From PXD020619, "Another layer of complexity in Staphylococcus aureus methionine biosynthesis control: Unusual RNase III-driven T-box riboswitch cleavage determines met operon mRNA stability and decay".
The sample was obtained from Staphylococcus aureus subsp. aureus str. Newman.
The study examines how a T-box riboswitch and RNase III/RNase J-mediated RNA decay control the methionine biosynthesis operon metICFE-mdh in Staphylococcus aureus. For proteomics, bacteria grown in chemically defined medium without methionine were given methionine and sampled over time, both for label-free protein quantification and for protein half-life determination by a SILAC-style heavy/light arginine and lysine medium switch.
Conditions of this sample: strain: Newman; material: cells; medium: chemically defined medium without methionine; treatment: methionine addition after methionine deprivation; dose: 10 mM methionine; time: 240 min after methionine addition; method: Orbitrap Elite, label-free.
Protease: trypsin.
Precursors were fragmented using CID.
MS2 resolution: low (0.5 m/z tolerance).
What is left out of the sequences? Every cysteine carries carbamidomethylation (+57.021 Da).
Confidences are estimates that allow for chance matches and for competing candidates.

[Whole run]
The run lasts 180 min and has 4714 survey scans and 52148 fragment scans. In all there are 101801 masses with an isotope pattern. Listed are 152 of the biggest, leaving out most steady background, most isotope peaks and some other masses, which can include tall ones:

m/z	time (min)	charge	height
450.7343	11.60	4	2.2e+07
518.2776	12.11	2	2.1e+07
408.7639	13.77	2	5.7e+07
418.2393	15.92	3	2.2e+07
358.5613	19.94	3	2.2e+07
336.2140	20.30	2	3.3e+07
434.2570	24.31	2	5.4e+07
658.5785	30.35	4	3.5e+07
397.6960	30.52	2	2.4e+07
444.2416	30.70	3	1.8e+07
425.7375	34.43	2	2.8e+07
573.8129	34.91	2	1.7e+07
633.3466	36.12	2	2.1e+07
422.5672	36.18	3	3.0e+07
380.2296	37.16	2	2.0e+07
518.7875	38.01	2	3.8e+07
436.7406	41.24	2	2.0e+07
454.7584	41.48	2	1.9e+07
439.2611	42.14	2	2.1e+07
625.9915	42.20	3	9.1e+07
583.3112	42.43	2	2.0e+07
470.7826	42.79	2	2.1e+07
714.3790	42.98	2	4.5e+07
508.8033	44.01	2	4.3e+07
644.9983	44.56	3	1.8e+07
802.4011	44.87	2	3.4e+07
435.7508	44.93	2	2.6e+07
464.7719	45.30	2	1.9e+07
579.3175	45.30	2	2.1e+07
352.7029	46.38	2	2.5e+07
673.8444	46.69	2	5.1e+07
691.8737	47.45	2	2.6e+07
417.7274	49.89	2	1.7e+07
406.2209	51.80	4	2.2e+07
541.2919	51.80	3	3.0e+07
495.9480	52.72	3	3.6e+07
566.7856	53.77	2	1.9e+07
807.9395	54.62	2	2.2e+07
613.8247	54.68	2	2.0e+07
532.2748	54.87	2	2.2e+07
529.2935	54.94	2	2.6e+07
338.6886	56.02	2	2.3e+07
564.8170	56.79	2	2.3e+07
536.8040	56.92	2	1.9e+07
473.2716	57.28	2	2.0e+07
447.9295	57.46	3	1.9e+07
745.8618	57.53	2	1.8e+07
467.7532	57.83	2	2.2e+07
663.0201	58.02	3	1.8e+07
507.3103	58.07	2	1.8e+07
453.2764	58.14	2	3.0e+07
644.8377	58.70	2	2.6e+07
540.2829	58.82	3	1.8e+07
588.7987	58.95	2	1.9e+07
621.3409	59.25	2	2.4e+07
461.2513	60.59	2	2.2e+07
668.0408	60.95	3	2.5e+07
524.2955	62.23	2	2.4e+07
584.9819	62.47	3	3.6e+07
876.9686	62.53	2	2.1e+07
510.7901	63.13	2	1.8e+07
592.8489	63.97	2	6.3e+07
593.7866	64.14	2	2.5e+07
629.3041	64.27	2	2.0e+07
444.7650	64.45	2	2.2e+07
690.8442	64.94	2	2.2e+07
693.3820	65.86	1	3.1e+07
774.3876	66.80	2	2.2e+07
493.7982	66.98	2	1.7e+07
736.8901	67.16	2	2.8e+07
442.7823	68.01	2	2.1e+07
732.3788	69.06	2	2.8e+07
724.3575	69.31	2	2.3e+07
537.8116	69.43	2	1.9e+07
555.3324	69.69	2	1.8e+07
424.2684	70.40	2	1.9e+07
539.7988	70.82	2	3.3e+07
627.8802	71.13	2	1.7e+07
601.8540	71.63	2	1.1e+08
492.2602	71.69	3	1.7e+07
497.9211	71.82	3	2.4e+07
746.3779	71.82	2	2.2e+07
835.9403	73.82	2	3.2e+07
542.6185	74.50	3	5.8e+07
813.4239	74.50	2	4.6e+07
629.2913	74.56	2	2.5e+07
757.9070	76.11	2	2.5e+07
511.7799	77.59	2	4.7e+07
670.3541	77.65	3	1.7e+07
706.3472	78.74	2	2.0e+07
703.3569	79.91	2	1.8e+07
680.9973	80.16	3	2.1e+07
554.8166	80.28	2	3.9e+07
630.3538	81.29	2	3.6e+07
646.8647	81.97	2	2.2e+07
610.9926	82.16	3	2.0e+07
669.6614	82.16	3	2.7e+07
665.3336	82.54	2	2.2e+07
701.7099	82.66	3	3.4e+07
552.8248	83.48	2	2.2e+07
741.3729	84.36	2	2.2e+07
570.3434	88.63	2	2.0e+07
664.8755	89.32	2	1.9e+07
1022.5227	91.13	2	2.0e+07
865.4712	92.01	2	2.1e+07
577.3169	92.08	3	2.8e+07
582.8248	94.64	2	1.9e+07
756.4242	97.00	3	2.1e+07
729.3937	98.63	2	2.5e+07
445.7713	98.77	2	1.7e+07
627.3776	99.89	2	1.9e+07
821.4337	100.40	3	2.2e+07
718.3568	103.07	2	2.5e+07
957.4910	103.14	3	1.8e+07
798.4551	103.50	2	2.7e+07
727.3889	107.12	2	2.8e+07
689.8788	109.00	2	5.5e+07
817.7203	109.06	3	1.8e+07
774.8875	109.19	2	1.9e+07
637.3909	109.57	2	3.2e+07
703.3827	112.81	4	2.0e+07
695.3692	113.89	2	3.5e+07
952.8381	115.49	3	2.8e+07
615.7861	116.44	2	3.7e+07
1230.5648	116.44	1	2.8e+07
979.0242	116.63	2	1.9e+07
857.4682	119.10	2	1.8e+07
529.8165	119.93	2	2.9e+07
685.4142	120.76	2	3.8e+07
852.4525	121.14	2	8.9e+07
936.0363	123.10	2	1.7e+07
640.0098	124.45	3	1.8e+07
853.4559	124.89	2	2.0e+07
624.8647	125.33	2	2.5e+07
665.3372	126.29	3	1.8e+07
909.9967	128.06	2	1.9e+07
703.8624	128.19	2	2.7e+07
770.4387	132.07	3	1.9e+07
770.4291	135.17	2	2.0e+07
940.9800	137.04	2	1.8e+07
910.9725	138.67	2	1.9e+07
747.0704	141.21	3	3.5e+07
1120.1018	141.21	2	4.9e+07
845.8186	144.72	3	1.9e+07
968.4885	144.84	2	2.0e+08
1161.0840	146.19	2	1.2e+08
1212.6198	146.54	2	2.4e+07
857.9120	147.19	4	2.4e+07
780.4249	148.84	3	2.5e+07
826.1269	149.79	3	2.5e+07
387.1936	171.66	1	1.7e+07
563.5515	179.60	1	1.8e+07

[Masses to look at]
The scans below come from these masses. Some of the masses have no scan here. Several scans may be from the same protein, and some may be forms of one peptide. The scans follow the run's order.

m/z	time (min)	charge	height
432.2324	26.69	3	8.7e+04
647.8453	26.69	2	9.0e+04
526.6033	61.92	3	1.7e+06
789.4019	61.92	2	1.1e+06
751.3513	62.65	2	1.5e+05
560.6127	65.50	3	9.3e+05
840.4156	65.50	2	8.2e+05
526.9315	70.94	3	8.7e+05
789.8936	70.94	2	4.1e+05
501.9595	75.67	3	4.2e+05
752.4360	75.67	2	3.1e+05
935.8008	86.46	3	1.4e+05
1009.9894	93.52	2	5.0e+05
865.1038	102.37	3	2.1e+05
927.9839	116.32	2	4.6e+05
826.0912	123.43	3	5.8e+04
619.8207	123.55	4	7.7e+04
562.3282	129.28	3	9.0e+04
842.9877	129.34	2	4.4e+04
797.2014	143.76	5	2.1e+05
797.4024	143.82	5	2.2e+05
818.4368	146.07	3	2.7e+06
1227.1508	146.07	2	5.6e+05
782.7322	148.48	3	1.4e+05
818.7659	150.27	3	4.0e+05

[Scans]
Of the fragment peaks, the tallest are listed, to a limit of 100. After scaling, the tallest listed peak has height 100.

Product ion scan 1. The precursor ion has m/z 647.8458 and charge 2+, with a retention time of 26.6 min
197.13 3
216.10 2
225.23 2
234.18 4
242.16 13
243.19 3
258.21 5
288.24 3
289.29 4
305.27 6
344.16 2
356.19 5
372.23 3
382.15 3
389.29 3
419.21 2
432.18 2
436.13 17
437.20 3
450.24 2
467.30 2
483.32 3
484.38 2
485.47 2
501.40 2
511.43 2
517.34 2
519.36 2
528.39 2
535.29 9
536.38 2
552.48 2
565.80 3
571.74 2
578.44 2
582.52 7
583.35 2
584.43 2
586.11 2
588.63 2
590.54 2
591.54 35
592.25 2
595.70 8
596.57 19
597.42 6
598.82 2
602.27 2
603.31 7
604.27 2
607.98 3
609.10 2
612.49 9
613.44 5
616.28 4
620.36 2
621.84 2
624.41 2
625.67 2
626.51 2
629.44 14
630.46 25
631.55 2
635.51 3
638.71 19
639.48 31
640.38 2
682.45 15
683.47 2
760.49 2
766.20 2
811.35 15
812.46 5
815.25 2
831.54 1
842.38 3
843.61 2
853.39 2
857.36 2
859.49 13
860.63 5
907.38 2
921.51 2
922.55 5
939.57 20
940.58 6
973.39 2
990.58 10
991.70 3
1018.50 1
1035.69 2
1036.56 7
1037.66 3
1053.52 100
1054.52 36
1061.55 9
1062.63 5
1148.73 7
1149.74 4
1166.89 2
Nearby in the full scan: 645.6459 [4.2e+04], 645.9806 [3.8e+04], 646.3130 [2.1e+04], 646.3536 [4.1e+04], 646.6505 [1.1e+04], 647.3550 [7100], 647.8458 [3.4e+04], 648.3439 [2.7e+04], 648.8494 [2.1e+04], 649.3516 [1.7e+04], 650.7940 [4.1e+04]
Candidate sequences: {"LKNQEFVMASK": "99%"}
Fragment matches: y2-H2O at 216.10, y2 at 234.18, b2 at 242.16, y3-NH3 at 288.24, y3 at 305.27, b3 at 356.19, y4-NH3 at 419.21, y4 at 436.13, y4 iso1 at 437.20, y5 at 535.29, y5 iso1 at 536.38, y10 2+ at 591.54, precursor-H2O 2+ at 638.71, y6 at 682.45, y6 iso1 at 683.47, b6 at 760.49, y7 at 811.35, y7 iso1 at 812.46, b7-NH3 at 842.38, b7 at 859.49, b7 iso1 at 860.63, y8-H2O at 921.51, y8-NH3 at 922.55, y8 at 939.57, y8 iso1 at 940.58, b8 at 990.58, b8 iso1 at 991.70, y9-NH3 at 1036.56, y9-NH3 iso1 at 1037.66, y9 at 1053.52, y9 iso1 at 1054.52, b9 at 1061.55, b9 iso1 at 1062.63, b10 at 1148.73, b10 iso1 at 1149.74

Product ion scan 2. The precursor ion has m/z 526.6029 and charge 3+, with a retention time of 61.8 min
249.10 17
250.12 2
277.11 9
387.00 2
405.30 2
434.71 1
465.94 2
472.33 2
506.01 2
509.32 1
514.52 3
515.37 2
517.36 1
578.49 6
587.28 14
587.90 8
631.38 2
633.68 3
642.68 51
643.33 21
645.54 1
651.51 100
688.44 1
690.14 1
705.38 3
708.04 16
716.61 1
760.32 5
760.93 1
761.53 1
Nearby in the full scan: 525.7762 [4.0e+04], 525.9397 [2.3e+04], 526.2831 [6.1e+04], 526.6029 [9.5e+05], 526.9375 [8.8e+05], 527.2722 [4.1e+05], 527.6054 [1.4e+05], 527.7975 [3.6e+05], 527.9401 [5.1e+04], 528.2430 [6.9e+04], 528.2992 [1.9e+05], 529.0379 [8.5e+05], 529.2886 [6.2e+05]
Candidate sequences: {"YLQENGIESHFIK": "99%"}
Fragment matches: a2 at 249.10, b2 at 277.11, b3 at 405.30, y10-H2O 2+ at 578.49, y10 2+ at 587.28, y11 2+ at 651.51, b6 at 705.38, y12 2+ at 708.04, y6 at 760.32

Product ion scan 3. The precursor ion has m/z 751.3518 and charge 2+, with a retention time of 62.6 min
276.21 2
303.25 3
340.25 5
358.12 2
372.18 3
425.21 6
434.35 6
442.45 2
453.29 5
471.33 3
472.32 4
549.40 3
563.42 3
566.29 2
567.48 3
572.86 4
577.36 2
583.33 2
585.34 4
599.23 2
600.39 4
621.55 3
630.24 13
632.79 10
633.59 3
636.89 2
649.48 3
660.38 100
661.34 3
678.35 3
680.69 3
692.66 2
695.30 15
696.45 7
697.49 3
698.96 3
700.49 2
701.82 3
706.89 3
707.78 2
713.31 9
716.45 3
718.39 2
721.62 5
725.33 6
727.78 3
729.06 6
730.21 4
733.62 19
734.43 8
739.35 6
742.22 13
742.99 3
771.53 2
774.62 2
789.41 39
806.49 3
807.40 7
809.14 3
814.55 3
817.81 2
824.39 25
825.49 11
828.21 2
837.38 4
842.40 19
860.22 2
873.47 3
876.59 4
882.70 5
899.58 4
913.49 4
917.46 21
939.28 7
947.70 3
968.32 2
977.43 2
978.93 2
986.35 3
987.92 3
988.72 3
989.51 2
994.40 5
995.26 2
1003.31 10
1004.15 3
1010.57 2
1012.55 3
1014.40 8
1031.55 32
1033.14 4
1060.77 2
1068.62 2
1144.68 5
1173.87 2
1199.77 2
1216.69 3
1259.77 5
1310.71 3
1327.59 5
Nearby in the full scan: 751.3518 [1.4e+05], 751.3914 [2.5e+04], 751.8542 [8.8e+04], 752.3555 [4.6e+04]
Candidate sequences: {"ELDLNQEPEMQR": "99%"}
Fragment matches: y2 at 303.25, b3-H2O at 340.25, b3 at 358.12, y3 at 434.35, b4-H2O at 453.29, b4 at 471.33, y4 at 563.42, b5 at 585.34, y10 2+ at 630.24, y5 at 660.38, y5 iso1 at 661.34, b6-H2O at 695.30, b6 at 713.31, precursor-H2O 2+ at 742.22, y6 at 789.41, b7-H2O at 824.39, b7-H2O iso1 at 825.49, b7 at 842.40, y7 at 917.46, y8 at 1031.55, b9 at 1068.62, y9 at 1144.68, b11 at 1327.59

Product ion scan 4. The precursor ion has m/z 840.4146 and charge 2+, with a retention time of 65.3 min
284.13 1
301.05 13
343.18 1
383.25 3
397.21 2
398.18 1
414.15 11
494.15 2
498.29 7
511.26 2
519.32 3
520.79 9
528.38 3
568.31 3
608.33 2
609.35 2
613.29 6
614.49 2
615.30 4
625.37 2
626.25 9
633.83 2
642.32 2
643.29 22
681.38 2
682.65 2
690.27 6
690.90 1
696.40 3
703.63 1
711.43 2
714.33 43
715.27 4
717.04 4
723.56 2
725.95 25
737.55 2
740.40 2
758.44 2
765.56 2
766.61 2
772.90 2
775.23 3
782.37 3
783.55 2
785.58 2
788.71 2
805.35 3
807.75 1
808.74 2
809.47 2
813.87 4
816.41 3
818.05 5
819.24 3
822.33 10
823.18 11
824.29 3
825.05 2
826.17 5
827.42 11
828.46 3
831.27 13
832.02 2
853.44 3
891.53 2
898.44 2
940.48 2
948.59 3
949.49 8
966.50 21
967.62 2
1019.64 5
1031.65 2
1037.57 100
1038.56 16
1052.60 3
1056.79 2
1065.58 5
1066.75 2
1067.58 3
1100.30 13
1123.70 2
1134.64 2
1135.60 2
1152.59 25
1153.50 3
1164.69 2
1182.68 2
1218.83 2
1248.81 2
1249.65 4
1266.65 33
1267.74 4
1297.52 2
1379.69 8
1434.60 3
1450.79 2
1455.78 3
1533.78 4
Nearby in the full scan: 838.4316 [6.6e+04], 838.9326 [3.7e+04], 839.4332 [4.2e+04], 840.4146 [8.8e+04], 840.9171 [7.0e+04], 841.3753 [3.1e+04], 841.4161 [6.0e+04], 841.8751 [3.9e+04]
Candidate sequences: {"NDALNDPLITDDHVK": "99%"}
Fragment matches: b3 at 301.05, y3 at 383.25, b4 at 414.15, y4 at 498.29, y9 2+ at 519.32, b5 at 528.38, y5 at 613.29, y5 iso1 at 614.49, a6 at 615.30, b6-NH3 at 626.25, y11 2+ at 633.83, b6 at 643.29, y6-H2O at 696.40, y6 at 714.33, y6 iso1 at 715.27, y13 2+ at 725.95, b7 at 740.40, y7-H2O at 809.47, y7 at 827.42, y7 iso1 at 828.46, precursor-H2O 2+ at 831.27, b8 at 853.44, y8 at 940.48, b9-H2O at 948.59, b9-NH3 at 949.49, b9 at 966.50, b9 iso1 at 967.62, y9-H2O at 1019.64, y9 at 1037.57, y9 iso1 at 1038.56, b10 at 1067.58, y10-H2O at 1134.64, y10 at 1152.59, y10 iso1 at 1153.50, b11 at 1182.68, y11-NH3 at 1249.65, y11 at 1266.65, y11 iso1 at 1267.74, y12 at 1379.69, b13 at 1434.60, b14 at 1533.78

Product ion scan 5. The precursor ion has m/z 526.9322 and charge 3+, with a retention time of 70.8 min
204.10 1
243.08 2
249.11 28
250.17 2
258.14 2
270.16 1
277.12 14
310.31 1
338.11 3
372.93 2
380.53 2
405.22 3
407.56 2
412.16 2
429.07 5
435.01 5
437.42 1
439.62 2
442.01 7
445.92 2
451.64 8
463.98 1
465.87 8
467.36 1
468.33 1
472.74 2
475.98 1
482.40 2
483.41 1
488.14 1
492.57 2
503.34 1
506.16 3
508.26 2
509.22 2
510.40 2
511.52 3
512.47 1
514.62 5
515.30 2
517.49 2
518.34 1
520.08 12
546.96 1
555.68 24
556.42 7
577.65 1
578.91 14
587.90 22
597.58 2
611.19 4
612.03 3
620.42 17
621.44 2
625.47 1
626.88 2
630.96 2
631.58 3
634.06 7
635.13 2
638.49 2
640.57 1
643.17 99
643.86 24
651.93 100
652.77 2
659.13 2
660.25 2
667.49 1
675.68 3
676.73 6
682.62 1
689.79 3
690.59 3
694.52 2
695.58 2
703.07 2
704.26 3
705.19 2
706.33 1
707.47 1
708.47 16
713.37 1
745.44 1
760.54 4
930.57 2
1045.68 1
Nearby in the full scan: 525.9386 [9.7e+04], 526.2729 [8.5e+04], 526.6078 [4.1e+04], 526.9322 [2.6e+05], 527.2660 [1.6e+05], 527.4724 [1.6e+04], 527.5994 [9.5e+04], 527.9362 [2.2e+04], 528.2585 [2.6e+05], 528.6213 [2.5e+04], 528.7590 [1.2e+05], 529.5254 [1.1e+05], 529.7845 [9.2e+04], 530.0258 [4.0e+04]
Relative to scan 2, this peptide measures about 0.99 Da heavier. The peaks in common include that scan's b2, b3, y6, y11 2+ and y12 2+.
Candidate sequences: {"YLQEN[Deamidated]GIESHFIK": "98%"}
Fragment matches: y2-NH3 at 243.08, a2 at 249.11, b2 at 277.12, b3 at 405.22, y8 2+ or b8-H2O 2+ at 465.87, y10-H2O 2+ at 578.91, y10 2+ at 587.90, y11-H2O 2+ or y11-NH3 2+ at 643.17, y11 2+ at 651.93, y12 2+ at 708.47, y6 at 760.54

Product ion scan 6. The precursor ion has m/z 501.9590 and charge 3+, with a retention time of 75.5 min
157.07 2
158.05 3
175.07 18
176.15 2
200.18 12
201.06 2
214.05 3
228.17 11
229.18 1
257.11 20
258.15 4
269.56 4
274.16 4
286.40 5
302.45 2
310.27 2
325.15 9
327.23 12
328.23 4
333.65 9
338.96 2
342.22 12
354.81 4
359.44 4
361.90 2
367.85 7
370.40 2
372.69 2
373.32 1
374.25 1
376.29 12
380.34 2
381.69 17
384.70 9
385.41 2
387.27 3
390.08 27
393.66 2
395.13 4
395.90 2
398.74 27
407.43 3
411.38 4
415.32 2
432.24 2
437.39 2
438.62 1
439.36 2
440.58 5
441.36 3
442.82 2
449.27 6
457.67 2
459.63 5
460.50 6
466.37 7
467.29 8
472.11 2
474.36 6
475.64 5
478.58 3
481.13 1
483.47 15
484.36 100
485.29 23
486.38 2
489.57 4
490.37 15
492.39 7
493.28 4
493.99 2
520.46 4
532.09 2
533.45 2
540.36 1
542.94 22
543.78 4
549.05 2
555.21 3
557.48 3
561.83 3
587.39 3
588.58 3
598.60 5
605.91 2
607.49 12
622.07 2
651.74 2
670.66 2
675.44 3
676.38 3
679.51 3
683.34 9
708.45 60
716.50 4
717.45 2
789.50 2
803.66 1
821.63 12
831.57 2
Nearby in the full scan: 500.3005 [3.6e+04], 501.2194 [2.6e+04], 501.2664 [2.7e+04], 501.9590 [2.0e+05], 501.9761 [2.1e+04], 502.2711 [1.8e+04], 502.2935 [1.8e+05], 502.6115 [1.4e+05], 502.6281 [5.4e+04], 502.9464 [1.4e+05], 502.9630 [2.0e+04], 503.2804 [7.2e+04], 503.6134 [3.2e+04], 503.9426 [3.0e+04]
Candidate sequences: {"GRLNNQITSIIFK": "99%"}
Fragment matches: b2 at 214.05, b3 at 327.23, b6-NH3 2+ or b6-H2O 2+ at 333.65, b6 2+ at 342.22, y6 2+ at 354.81, b7 2+ at 398.74, b8 2+ at 449.27, y4 at 520.46, y5 at 607.49, b6 at 683.34, y6 at 708.45, y7 at 821.63

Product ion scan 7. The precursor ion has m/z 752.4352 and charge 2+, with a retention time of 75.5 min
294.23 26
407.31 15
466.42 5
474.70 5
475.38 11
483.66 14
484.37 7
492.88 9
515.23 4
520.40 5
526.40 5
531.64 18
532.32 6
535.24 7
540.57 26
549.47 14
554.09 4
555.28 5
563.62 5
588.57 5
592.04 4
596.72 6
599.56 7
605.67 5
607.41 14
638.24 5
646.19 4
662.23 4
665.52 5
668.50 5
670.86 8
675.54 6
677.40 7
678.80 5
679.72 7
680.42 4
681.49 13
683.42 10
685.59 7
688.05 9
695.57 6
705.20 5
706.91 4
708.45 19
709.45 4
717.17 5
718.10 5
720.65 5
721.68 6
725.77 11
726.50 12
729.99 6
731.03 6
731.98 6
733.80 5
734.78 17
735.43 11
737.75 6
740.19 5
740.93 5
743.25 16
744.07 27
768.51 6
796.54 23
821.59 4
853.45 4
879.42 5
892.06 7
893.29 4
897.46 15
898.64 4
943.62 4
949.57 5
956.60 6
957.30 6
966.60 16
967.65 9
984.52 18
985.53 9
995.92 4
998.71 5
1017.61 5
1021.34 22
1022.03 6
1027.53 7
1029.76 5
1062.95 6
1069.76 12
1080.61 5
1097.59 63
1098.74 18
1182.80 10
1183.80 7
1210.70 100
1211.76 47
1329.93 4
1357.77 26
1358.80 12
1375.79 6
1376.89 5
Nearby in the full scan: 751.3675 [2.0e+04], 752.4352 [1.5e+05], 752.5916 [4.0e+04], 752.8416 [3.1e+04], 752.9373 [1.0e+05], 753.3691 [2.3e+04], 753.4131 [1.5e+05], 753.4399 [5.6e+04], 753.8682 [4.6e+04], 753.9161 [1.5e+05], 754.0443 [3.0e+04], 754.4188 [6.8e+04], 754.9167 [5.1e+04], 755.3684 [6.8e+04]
The same neutral mass as scan 6, at another charge and at about the same time. Shared peaks include that scan's b6, y4, y5, y6 and y7.
Candidate sequences: {"GRLNNQITSIIFK": "99%"}
Fragment matches: y2 at 294.23, y3 at 407.31, y8 2+ at 475.38, b9 2+ at 492.88, y4 at 520.40, y9 2+ at 532.32, b10 2+ at 549.47, b5 at 555.28, y5 at 607.41, b6 at 683.42, y6 at 708.45, y6 iso1 at 709.45, precursor-H2O 2+ at 743.25, b7 at 796.54, y7 at 821.59, b8-H2O at 879.42, b8 at 897.46, b8 iso1 at 898.64, y8 at 949.57, b9-H2O at 966.60, b9-H2O iso1 at 967.65, b9 at 984.52, b9 iso1 at 985.53, b10-NH3 at 1080.61, b10 at 1097.59, b10 iso1 at 1098.74, b11 at 1210.70, b11 iso1 at 1211.76, b12 at 1357.77, b12 iso1 at 1358.80

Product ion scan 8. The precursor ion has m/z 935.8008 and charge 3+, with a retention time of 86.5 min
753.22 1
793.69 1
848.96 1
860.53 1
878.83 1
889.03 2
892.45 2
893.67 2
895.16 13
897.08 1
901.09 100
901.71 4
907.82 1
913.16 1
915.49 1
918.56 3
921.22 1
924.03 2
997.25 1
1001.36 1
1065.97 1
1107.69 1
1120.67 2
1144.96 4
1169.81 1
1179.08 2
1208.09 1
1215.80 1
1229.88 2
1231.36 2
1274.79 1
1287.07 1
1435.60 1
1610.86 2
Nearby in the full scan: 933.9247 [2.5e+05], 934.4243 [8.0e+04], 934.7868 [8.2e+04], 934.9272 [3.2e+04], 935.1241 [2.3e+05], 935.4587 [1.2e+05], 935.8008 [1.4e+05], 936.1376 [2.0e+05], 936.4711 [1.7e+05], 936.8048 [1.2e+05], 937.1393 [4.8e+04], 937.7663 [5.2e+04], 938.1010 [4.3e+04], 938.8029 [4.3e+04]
Candidate sequences: unidentified

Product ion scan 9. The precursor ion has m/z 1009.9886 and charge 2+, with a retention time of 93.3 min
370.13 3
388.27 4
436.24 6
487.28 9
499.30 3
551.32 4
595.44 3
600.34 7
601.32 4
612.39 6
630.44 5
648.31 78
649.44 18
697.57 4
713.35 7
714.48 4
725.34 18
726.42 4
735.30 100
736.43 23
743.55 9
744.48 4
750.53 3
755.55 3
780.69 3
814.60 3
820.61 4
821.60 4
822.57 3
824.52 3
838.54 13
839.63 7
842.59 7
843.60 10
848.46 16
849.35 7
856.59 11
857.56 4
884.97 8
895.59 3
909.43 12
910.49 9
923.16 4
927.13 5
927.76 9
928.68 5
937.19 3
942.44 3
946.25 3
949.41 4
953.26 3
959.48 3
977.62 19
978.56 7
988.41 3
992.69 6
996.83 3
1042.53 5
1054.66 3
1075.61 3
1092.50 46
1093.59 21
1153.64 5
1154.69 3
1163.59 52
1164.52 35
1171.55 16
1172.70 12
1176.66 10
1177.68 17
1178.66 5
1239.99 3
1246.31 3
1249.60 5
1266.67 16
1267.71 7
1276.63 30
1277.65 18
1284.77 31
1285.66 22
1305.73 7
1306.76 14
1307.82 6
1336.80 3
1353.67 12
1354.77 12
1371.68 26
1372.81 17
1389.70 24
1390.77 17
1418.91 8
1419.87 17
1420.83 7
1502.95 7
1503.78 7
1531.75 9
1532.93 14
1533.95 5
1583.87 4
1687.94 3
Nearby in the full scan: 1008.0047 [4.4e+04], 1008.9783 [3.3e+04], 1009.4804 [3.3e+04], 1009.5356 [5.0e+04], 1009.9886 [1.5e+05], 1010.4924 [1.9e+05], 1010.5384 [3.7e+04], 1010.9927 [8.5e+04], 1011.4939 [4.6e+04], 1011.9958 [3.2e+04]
Candidate sequences: {"TETGQILLADEISPDTCR": "99%"}
Fragment matches: y3 at 436.24, b5-H2O at 499.30, y4 at 551.32, b6-H2O at 612.39, y5 at 648.31, y5 iso1 at 649.44, b7-H2O at 725.34, y6 at 735.30, y6 iso1 at 736.43, b7 at 743.55, b7 iso1 at 744.48, b8-H2O at 838.54, y7 at 848.46, y7 iso1 at 849.35, b8 at 856.59, b8 iso1 at 857.56, y8 at 977.62, y8 iso1 at 978.56, b10 at 1042.53, y9 at 1092.50, y9 iso1 at 1093.59, b11-H2O at 1153.64, y10 at 1163.59, y10 iso1 at 1164.52, b11 at 1171.55, b11 iso1 at 1172.70, b12-H2O at 1266.67, y11 at 1276.63, y11 iso1 at 1277.65, b12 at 1284.77, b12 iso1 at 1285.66, b13-H2O at 1353.67, b13-H2O iso1 at 1354.77, b13 at 1371.68, b13 iso1 at 1372.81, y12 at 1389.70, y12 iso1 at 1390.77, b15 at 1583.87, y15 at 1687.94

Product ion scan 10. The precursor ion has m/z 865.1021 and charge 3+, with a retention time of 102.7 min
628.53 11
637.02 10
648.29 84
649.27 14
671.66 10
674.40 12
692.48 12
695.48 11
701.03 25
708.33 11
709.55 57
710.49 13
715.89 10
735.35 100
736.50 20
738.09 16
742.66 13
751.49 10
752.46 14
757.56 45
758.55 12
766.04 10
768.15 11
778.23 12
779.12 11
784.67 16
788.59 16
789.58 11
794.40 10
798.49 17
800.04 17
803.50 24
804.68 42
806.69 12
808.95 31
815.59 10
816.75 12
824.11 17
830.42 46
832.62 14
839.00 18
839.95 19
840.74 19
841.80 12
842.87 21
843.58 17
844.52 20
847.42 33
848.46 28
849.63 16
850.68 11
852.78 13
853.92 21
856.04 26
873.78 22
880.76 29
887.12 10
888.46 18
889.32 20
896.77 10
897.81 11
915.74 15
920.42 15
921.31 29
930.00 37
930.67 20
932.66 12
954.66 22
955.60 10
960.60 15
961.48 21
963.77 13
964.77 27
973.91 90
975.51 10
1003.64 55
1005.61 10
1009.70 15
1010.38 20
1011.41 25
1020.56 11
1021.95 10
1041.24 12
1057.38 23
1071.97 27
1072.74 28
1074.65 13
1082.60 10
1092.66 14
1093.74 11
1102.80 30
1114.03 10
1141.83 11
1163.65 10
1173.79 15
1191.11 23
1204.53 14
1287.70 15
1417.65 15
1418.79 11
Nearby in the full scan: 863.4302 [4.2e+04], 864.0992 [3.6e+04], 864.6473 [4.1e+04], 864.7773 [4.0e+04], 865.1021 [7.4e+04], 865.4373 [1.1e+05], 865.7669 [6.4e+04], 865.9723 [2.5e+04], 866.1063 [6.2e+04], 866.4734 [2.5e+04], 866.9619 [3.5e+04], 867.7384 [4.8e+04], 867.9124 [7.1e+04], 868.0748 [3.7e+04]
Relative to scan 9, this peptide measures about 574.32 Da heavier. Shared peaks include that scan's y5, y6, y9 and y10.
Candidate sequences: {"IEFGKTETGQILLADEISPDTCR": "99%"}
Fragment matches: y5 at 648.29, y5 iso1 at 649.27, y12 2+ at 695.48, b13 2+ at 715.89, y6 at 735.35, y6 iso1 at 736.50, b14 2+ at 751.49, b15 2+ at 808.95, y15 2+ at 844.52, b16 2+ at 873.78, b17 2+ at 930.00, b18 2+ at 973.91, y9 at 1092.66, y9 iso1 at 1093.74, y20 2+ at 1102.80, y10 at 1163.65, b11 at 1204.53

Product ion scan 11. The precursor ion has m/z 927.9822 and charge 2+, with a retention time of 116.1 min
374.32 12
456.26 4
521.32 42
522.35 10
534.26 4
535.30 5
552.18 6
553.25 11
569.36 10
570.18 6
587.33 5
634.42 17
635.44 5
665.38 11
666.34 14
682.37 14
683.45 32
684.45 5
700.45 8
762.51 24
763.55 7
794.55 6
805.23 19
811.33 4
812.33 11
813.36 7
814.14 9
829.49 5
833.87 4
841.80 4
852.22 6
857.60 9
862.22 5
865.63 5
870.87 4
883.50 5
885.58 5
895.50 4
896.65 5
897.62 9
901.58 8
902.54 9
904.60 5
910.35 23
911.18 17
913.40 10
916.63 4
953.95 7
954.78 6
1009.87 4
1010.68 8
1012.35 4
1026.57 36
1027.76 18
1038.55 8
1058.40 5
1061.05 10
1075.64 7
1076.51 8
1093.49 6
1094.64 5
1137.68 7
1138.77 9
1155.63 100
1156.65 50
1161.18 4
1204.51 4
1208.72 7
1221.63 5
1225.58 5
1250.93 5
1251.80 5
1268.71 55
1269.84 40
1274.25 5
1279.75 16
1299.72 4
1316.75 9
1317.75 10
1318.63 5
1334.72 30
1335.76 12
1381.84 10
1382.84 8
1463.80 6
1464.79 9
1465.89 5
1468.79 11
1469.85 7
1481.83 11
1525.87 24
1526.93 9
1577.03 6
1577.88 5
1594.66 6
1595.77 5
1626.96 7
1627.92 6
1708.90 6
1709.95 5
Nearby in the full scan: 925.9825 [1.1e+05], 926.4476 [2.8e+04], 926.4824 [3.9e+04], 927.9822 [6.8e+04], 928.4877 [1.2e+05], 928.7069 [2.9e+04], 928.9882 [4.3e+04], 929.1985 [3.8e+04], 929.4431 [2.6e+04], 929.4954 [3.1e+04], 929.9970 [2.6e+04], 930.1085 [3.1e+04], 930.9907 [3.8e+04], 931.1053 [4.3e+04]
Candidate sequences: {"NNTGSLIETYQIFLNK": "99%"}
Fragment matches: y3 at 374.32, b5-H2O at 456.26, y4 at 521.32, y4 iso1 at 522.35, b6-H2O or y9-H2O 2+ at 569.36, b6 at 587.33, y5 at 634.42, y5 iso1 at 635.44, b7-H2O at 682.37, b7-NH3 at 683.45, b7-NH3 iso1 at 684.45, b7 at 700.45, y6 at 762.51, b8-H2O at 811.33, b8-NH3 at 812.33, b8-NH3 iso1 at 813.36, y14 2+ at 814.14, b8 at 829.49, b9-NH3 at 913.40, y8 at 1026.57, y8 iso1 at 1027.76, b10-H2O at 1075.64, b10-NH3 at 1076.51, b10 at 1093.49, b10 iso1 at 1094.64, y9-H2O at 1137.68, y9 at 1155.63, y9 iso1 at 1156.65, b11-NH3 at 1204.51, b11 at 1221.63, y10 at 1268.71, y10 iso1 at 1269.84, b12-H2O at 1316.75, b12-NH3 at 1317.75, b12-NH3 iso1 at 1318.63, b12 at 1334.72, b12 iso1 at 1335.76, y11 at 1381.84, y11 iso1 at 1382.84, b13-H2O at 1463.80, b13-NH3 at 1464.79, b13-NH3 iso1 at 1465.89, y12 at 1468.79, y12 iso1 at 1469.85, b13 at 1481.83, y13 at 1525.87, y13 iso1 at 1526.93, y14 at 1626.96, y14 iso1 at 1627.92, b15 at 1708.90, b15 iso1 at 1709.95

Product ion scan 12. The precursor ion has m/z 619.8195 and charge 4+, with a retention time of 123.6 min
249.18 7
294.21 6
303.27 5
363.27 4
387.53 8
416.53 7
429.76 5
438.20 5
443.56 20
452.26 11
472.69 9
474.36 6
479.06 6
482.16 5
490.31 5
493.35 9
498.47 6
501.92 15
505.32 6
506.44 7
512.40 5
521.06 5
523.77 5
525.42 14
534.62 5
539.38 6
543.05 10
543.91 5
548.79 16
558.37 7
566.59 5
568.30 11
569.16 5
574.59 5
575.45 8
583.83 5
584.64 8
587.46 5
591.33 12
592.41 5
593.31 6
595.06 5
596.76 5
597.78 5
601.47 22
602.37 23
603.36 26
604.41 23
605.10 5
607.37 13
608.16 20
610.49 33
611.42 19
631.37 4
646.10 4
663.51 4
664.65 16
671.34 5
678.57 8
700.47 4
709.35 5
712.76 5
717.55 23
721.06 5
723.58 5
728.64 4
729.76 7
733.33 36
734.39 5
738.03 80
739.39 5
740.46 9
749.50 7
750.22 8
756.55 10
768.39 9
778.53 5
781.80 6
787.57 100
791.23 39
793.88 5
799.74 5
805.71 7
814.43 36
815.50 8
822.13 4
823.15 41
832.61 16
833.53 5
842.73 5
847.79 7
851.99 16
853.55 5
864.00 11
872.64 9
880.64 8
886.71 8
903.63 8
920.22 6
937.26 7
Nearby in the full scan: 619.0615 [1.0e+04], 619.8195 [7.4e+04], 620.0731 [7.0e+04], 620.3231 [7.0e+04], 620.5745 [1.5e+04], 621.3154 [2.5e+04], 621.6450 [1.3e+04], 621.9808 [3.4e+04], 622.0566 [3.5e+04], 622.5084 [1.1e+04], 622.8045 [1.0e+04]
Candidate sequences: {"RLGFENGEVFREPLVEFFYK": "99%"}
Fragment matches: y10 3+ or b8-H2O 2+ at 443.56, b8 2+ at 452.26, b4 at 474.36, b9 2+ at 501.92, y12 3+ at 525.42, b10 2+ or a5 at 575.45, b5 at 603.36, y10 2+ at 664.65, b6 or y17 3+ at 717.55, y5 at 733.33, y5 iso1 at 734.39, y11 2+ at 738.03, b7-H2O at 756.55, y12 2+ at 787.57, b14 2+ at 823.15, y6 at 832.61, y6 iso1 at 833.53, y13 2+ at 851.99, b15 2+ at 872.64, b8 at 903.63

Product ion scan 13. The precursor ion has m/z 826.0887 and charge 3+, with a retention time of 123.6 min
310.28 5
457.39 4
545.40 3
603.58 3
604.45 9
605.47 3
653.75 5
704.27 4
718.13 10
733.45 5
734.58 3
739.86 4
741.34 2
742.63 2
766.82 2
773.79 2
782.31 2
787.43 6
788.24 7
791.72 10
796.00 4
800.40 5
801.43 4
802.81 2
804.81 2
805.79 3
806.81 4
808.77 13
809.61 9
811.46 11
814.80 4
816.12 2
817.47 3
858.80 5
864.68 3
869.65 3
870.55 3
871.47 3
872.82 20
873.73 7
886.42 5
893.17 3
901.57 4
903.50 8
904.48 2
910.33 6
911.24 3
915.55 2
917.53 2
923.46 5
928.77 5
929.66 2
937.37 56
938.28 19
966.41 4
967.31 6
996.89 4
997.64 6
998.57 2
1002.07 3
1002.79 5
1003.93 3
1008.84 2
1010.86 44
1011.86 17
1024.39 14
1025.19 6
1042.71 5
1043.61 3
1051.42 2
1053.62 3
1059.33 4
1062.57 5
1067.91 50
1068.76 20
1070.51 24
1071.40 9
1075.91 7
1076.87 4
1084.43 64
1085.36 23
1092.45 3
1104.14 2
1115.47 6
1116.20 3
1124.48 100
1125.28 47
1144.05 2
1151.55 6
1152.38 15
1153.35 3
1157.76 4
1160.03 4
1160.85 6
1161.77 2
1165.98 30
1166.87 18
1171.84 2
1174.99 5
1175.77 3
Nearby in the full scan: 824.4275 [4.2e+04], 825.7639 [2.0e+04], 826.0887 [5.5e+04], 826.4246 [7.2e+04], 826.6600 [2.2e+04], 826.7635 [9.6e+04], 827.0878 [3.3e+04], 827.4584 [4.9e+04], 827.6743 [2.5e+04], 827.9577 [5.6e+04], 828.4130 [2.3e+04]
The same neutral mass as scan 12, at another charge and at about the same time. Recurring here: that scan's b8, b15 2+ and y5.
Candidate sequences: {"RLGFENGEVFREPLVEFFYK": "90%"}
Fragment matches: y4 at 604.45, y4 iso1 at 605.47, b12 2+ at 718.13, y5 at 733.45, b15 2+ at 872.82, b8 at 903.50, b8 iso1 at 904.48, y15 2+ or b16 2+ at 937.37, b17 2+ at 1010.86, b18 2+ at 1084.43, b19 2+ at 1165.98

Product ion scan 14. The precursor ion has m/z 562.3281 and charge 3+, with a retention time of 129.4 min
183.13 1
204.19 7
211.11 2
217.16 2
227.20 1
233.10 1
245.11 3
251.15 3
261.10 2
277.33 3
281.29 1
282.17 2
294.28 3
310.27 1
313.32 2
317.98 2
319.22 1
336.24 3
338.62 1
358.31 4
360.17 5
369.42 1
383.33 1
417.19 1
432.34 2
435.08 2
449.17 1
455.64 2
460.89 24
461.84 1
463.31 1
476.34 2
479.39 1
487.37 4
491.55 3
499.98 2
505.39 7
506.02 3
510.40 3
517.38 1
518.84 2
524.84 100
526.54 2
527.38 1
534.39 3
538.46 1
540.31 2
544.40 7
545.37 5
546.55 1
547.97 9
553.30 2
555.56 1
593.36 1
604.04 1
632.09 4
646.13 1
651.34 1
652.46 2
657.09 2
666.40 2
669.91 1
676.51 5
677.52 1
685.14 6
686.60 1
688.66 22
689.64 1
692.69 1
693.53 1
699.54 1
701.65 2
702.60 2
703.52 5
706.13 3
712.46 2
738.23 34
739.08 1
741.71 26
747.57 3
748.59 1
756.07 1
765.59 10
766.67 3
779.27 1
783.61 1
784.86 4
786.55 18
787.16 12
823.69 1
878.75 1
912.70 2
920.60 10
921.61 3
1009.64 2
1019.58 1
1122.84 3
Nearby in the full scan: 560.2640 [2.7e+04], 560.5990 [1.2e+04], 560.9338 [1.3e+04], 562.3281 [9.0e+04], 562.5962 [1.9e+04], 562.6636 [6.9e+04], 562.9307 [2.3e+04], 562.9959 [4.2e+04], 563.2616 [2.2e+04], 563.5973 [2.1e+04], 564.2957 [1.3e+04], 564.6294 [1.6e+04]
Candidate sequences: {"IPVLDKVPFLPFDGK": "99%"}
Fragment matches: y2 at 204.19, y8 2+ at 460.89, b9 2+ at 505.39, y14 3+ at 524.84, y11 2+ at 632.09, y6 at 676.51, y6 iso1 at 677.52, y12 2+ at 688.66, y13 2+ at 738.23, b13 2+ at 741.71, b7-H2O at 747.57, b7-H2O iso1 at 748.59, b7 at 765.59, b7 iso1 at 766.67, y14 2+ at 786.55, y8 at 920.60, y8 iso1 at 921.61, b9 at 1009.64, b10 at 1122.84

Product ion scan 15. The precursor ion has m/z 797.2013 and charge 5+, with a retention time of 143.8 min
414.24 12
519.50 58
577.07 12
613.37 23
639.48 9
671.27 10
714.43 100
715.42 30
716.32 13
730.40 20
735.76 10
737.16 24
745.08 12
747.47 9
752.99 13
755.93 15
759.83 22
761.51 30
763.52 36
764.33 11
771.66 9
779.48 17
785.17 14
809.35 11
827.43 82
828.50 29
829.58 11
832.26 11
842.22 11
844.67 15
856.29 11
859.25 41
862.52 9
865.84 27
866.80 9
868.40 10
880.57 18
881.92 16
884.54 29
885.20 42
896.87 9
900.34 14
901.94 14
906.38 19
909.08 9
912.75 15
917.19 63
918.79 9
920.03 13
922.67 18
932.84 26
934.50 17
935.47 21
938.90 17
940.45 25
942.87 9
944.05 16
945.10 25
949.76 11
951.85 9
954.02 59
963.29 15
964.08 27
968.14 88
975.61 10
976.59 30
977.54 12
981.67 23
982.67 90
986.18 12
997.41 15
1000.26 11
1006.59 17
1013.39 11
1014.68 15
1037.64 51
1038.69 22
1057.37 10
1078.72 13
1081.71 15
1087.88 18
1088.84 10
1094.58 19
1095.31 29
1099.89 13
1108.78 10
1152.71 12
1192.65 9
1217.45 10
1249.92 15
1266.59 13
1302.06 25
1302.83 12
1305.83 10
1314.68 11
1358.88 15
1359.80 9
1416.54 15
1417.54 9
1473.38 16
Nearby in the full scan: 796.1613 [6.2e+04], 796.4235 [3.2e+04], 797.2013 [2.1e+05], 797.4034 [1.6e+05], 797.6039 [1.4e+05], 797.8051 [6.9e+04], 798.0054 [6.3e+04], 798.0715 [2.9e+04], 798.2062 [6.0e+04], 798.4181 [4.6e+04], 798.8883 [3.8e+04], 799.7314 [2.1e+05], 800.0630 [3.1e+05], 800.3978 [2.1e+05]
Against scan 4, this peptide measures about 2302.16 Da heavier. Shared peaks include scan 4's y5, y6, y7, y9, y9 2+ and y10.
Candidate sequences: {"LGFEN[Deamidated]GEVFREPLVEFFYKNDALNDPLITDDHVK": "70%", "LGFENGEVFREPLVEFFYKNDALNDPLITDDHVK as its M+1 isotope": "15%", "anything else": "15%"}
Fragment matches, assuming the first: y9 2+ at 519.50, y5 at 613.37, y6 at 714.43, y6 iso1 at 715.42, b7-H2O at 730.40, y7 at 827.43, y7 iso1 at 828.50, b25 3+ at 982.67, y17 2+ at 986.18, b17 2+ at 1006.59, y9 at 1037.64, y9 iso1 at 1038.69, y10 at 1152.71, b21 2+ or y11 at 1266.59, b23 2+ at 1358.88, b25 2+ at 1473.38

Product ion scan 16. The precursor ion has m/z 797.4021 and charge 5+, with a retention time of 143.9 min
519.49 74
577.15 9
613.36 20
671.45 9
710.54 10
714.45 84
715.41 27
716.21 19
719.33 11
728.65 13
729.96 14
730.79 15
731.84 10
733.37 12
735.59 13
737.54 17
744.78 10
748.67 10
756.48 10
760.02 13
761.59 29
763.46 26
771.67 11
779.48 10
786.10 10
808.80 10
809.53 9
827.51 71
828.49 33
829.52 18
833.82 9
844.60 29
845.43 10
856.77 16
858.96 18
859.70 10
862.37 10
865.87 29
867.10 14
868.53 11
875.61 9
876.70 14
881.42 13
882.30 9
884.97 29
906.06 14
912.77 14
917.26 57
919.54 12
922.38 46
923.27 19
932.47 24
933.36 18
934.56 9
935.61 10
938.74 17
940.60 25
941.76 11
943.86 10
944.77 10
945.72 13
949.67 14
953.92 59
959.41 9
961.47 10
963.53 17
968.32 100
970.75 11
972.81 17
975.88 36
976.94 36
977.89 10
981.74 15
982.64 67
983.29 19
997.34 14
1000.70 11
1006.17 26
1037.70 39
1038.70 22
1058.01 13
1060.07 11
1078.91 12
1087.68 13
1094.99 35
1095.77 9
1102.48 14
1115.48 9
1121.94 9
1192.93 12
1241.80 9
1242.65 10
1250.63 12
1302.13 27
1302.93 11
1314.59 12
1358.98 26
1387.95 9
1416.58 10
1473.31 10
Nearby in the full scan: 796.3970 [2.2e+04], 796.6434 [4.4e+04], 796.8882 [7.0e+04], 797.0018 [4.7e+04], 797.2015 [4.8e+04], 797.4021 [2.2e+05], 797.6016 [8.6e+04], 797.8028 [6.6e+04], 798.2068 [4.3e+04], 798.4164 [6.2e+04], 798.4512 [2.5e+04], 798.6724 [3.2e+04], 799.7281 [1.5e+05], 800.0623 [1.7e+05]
Candidate sequences: {"LGFENGEVFREPLVEFFYKNDALNDPLITDDHVK as its M+2 isotope": "40%", "LGFENGEVFREPLVEFFYKN[Deamidated]DALNDPLITDDHVK as its M+1 isotope": "40%", "LGFENGEVFREPLVEFFYKNDALN[Deamidated]DPLITDDHVK as its M+1 isotope": "15%"}
Fragment matches, assuming the first: y9 2+ at 519.49, y5 at 613.36, y6 at 714.45, y6 iso1 at 715.41, y7 at 827.51, y7 iso1 at 828.49, y8 at 940.60, y8 iso1 at 941.76, b25 3+ at 982.64, b17 2+ at 1006.17, y9 at 1037.70, y9 iso1 at 1038.70, b18 2+ at 1087.68

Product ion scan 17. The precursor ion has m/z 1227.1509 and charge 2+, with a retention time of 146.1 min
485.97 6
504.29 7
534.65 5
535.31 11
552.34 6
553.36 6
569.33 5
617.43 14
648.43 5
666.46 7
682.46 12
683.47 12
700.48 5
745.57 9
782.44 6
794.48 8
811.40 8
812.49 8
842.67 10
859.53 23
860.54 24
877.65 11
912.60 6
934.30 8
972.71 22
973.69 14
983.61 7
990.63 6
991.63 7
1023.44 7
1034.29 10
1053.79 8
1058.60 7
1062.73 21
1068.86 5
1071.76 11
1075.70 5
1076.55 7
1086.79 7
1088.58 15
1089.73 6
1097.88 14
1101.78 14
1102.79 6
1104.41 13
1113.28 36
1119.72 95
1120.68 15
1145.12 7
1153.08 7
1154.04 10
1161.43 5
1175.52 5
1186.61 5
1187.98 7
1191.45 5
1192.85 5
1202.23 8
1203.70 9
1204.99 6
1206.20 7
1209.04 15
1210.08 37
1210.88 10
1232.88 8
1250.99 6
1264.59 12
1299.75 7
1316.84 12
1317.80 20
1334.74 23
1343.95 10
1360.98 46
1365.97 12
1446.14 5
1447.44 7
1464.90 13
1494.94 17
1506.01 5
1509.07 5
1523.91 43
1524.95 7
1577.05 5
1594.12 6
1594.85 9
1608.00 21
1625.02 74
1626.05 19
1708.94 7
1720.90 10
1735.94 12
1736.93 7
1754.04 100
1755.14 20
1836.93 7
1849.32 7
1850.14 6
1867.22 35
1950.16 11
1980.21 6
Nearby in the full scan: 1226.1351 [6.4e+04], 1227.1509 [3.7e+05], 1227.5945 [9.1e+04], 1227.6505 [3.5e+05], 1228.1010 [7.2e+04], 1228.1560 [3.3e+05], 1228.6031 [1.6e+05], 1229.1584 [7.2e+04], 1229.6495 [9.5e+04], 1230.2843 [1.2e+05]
Relative to scan 11, this peptide measures about 598.34 Da heavier. The peaks in common include that scan's b7, b12 and b15. Shifted by that mass: that scan's y3 to 972.71 (y8 here), y4 to 1119.72 (y9 here), y5 to 1232.88 (y10 here), y6 to 1360.98 (y11 here), y8 to 1625.02 (y13 here).
Candidate sequences: {"NNTGSLIETYQIFLNKLEDLK": "99%"}
Fragment matches: y4 at 504.29, b6-H2O at 569.33, y5 at 617.43, b7-H2O at 682.46, b7-NH3 at 683.47, b7 at 700.48, y6 at 745.57, b8-H2O at 811.40, b8-NH3 at 812.49, y7 at 859.53, y14 2+ at 877.65, b9-H2O at 912.60, y15 2+ at 934.30, y8 at 972.71, y8 iso1 at 973.69, y16 2+ at 990.63, y17 2+ at 1034.29, y18 2+ at 1062.73, b10-H2O at 1075.70, b10-NH3 at 1076.55, b19 2+ at 1097.88, y9-H2O at 1101.78, y19-H2O 2+ at 1104.41, y19 2+ at 1113.28, y9 at 1119.72, y9 iso1 at 1120.68, b11-H2O at 1203.70, y10 at 1232.88, b12-NH3 at 1317.80, b12 at 1334.74, y11 at 1360.98, y12-H2O at 1506.01, y12 at 1523.91, y12 iso1 at 1524.95, b14 at 1594.85, y13-NH3 at 1608.00, y13 at 1625.02, y13 iso1 at 1626.05, b15 at 1708.94, y14-H2O at 1735.94, y14 at 1754.04, y14 iso1 at 1755.14, b16 at 1836.93, y15 at 1867.22, b17 at 1950.16, y16 at 1980.21

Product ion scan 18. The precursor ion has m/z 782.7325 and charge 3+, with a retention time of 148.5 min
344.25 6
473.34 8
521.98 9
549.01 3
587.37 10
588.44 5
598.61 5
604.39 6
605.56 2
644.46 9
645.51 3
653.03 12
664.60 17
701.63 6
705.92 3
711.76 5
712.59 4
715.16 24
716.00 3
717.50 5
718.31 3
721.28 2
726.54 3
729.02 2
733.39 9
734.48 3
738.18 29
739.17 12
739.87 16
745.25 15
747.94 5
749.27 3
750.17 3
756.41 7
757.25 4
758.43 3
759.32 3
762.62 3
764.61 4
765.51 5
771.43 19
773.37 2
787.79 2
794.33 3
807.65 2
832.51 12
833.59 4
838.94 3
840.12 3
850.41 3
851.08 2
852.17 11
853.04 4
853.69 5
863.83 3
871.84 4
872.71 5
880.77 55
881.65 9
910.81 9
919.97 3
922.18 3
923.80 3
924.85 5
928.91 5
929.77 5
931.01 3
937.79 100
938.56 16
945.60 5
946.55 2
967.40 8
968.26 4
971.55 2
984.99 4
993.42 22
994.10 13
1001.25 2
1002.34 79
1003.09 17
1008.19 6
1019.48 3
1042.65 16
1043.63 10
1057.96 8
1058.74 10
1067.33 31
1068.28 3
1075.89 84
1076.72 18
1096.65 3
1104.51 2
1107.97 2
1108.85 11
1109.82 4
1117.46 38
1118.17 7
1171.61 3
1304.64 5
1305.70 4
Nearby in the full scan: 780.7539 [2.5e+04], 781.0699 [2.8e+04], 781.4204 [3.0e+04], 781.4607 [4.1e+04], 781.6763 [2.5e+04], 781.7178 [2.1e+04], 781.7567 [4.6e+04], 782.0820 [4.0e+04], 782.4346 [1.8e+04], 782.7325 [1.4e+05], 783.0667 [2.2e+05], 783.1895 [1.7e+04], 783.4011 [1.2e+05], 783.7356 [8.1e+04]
Against scan 13, this peptide measures about 130.07 Da lighter. Recurring here: that scan's y4 and y5. Moved by the same mass, divided by the ion's charge: scan 13's b8 to 773.37 (b7 here), b12 2+ to 653.03 (b11 2+ here).
Candidate sequences: {"[Delta:H(2)C(2)]-LGFENGEVFREPLVEFFYK": "85%", "anything else": "15%"}
Fragment matches: b3 at 344.25, b4 or y7 2+ at 473.34, y8 2+ at 521.98, y4 at 604.39, y4 iso1 at 605.56, b11 2+ at 653.03, y10 2+ at 664.60, y5 at 733.39, y5 iso1 at 734.48, y11 2+ at 738.18, a7 at 745.25, b7 at 773.37, y6 at 832.51, y6 iso1 at 833.59, y13 2+ at 852.17, y14 2+ at 880.77, y15 2+ at 937.79, y16 2+ at 1002.34, b9 at 1019.48, y8 at 1042.65, y8 iso1 at 1043.63, y17 2+ at 1075.89, y9 at 1171.61, b11 at 1304.64, b11 iso1 at 1305.70

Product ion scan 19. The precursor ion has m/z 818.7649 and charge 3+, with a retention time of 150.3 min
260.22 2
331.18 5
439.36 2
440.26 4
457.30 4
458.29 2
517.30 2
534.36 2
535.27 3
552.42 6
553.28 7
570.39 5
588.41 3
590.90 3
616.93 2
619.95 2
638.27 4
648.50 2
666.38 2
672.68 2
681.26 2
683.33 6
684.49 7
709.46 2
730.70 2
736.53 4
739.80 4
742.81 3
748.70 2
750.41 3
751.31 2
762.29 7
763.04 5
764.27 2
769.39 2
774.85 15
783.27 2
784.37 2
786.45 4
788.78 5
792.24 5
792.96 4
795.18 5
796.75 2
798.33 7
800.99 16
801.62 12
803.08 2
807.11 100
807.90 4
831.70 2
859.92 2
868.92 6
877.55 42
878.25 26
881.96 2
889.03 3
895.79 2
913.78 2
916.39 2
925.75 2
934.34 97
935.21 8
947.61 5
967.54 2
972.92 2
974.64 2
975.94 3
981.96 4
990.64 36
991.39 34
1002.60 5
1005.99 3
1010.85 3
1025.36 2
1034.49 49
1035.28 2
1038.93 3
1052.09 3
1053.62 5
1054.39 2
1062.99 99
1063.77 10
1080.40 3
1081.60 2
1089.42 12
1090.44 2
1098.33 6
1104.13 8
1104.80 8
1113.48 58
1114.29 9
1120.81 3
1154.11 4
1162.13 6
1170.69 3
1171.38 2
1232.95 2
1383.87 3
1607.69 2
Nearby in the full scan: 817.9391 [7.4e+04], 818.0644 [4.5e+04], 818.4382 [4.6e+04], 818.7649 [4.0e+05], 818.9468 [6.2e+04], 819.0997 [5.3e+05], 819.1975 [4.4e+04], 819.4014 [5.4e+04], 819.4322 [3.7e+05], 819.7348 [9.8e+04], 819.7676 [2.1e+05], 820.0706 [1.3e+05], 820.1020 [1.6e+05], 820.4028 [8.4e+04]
Compared with scan 17, this peptide measures about 0.99 Da heavier. The peaks in common include scan 17's b19 2+, y14 2+, y15 2+, y16 2+, y17 2+, y18 2+ and y19 2+.
Candidate sequences: {"NN[Deamidated]TGSLIETYQIFLNKLEDLK": "60%", "N[Deamidated]NTGSLIETYQIFLNKLEDLK": "20%", "anything else": "20%"}
Fragment matches, assuming the first: y2 at 260.22, b3 at 331.18, b6 at 588.41, b7-H2O at 683.33, y20-H2O 3+ at 774.85, y14 2+ at 877.55, y15 2+ at 934.34, b17 2+ at 975.94, y16 2+ at 990.64, y17 2+ at 1034.49, y18 2+ at 1062.99, b19-H2O 2+ or b19-NH3 2+ at 1089.42, b19 2+ at 1098.33, y19 2+ at 1113.48, y20 2+ at 1170.69

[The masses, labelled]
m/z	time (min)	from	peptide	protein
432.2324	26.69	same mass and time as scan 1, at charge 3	LKNQEFVMASK	oppC
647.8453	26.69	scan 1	LKNQEFVMASK	oppC
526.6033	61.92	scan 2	YLQENGIESHFIK	purC
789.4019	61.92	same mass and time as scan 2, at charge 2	YLQENGIESHFIK	purC
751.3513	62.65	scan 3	ELDLNQEPEMQR	oppC
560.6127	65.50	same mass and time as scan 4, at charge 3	NDALNDPLITDDHVK	purC
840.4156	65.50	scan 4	NDALNDPLITDDHVK	purC
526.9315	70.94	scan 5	YLQEN[Deamidated]GIESHFIK	purC
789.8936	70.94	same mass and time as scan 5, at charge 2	YLQEN[Deamidated]GIESHFIK	purC
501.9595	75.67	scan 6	GRLNNQITSIIFK	purC
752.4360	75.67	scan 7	GRLNNQITSIIFK	purC
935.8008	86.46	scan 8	unknown	-
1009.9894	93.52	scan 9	TETGQILLADEISPDTCR	purC
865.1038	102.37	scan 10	IEFGKTETGQILLADEISPDTCR	purC
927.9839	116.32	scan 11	NNTGSLIETYQIFLNK	purC
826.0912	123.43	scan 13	RLGFENGEVFREPLVEFFYK	purC
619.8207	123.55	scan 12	RLGFENGEVFREPLVEFFYK	purC
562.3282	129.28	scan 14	IPVLDKVPFLPFDGK	oppC
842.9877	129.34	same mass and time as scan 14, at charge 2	IPVLDKVPFLPFDGK	oppC
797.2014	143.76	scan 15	LGFEN[Deamidated]GEVFREPLVEFFYKNDALNDPLITDDHVK (uncertain)	purC
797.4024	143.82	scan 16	LGFENGEVFREPLVEFFYKNDALNDPLITDDHVK as its M+2 isotope (uncertain)	purC
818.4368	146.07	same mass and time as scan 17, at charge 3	NNTGSLIETYQIFLNKLEDLK	purC
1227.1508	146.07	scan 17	NNTGSLIETYQIFLNKLEDLK	purC
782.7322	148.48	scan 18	[Delta:H(2)C(2)]-LGFENGEVFREPLVEFFYK	purC
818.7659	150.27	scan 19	NN[Deamidated]TGSLIETYQIFLNKLEDLK (uncertain)	purC, if the peptide is right

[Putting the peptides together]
- Scans 1, 3 and 14: 3 peptides of Oligopeptide ABC transporter, permease protein (oppC, A0A0H3K733). These scans cover residues 35-46, 104-118 and 243-253 of its 356 residues.
- Scans 2, 4, 5, 6, 7, 9, 10, 11, 12, 13, 15, 16, 17 and 18: 10 peptides of Phosphoribosylaminoimidazole-succinocarboxamide synthase (purC, A6QFS5). These scans cover residues 44-69, 101-135, 175-197 and 214-234 of its 234 residues. Scan 19 may belong here too.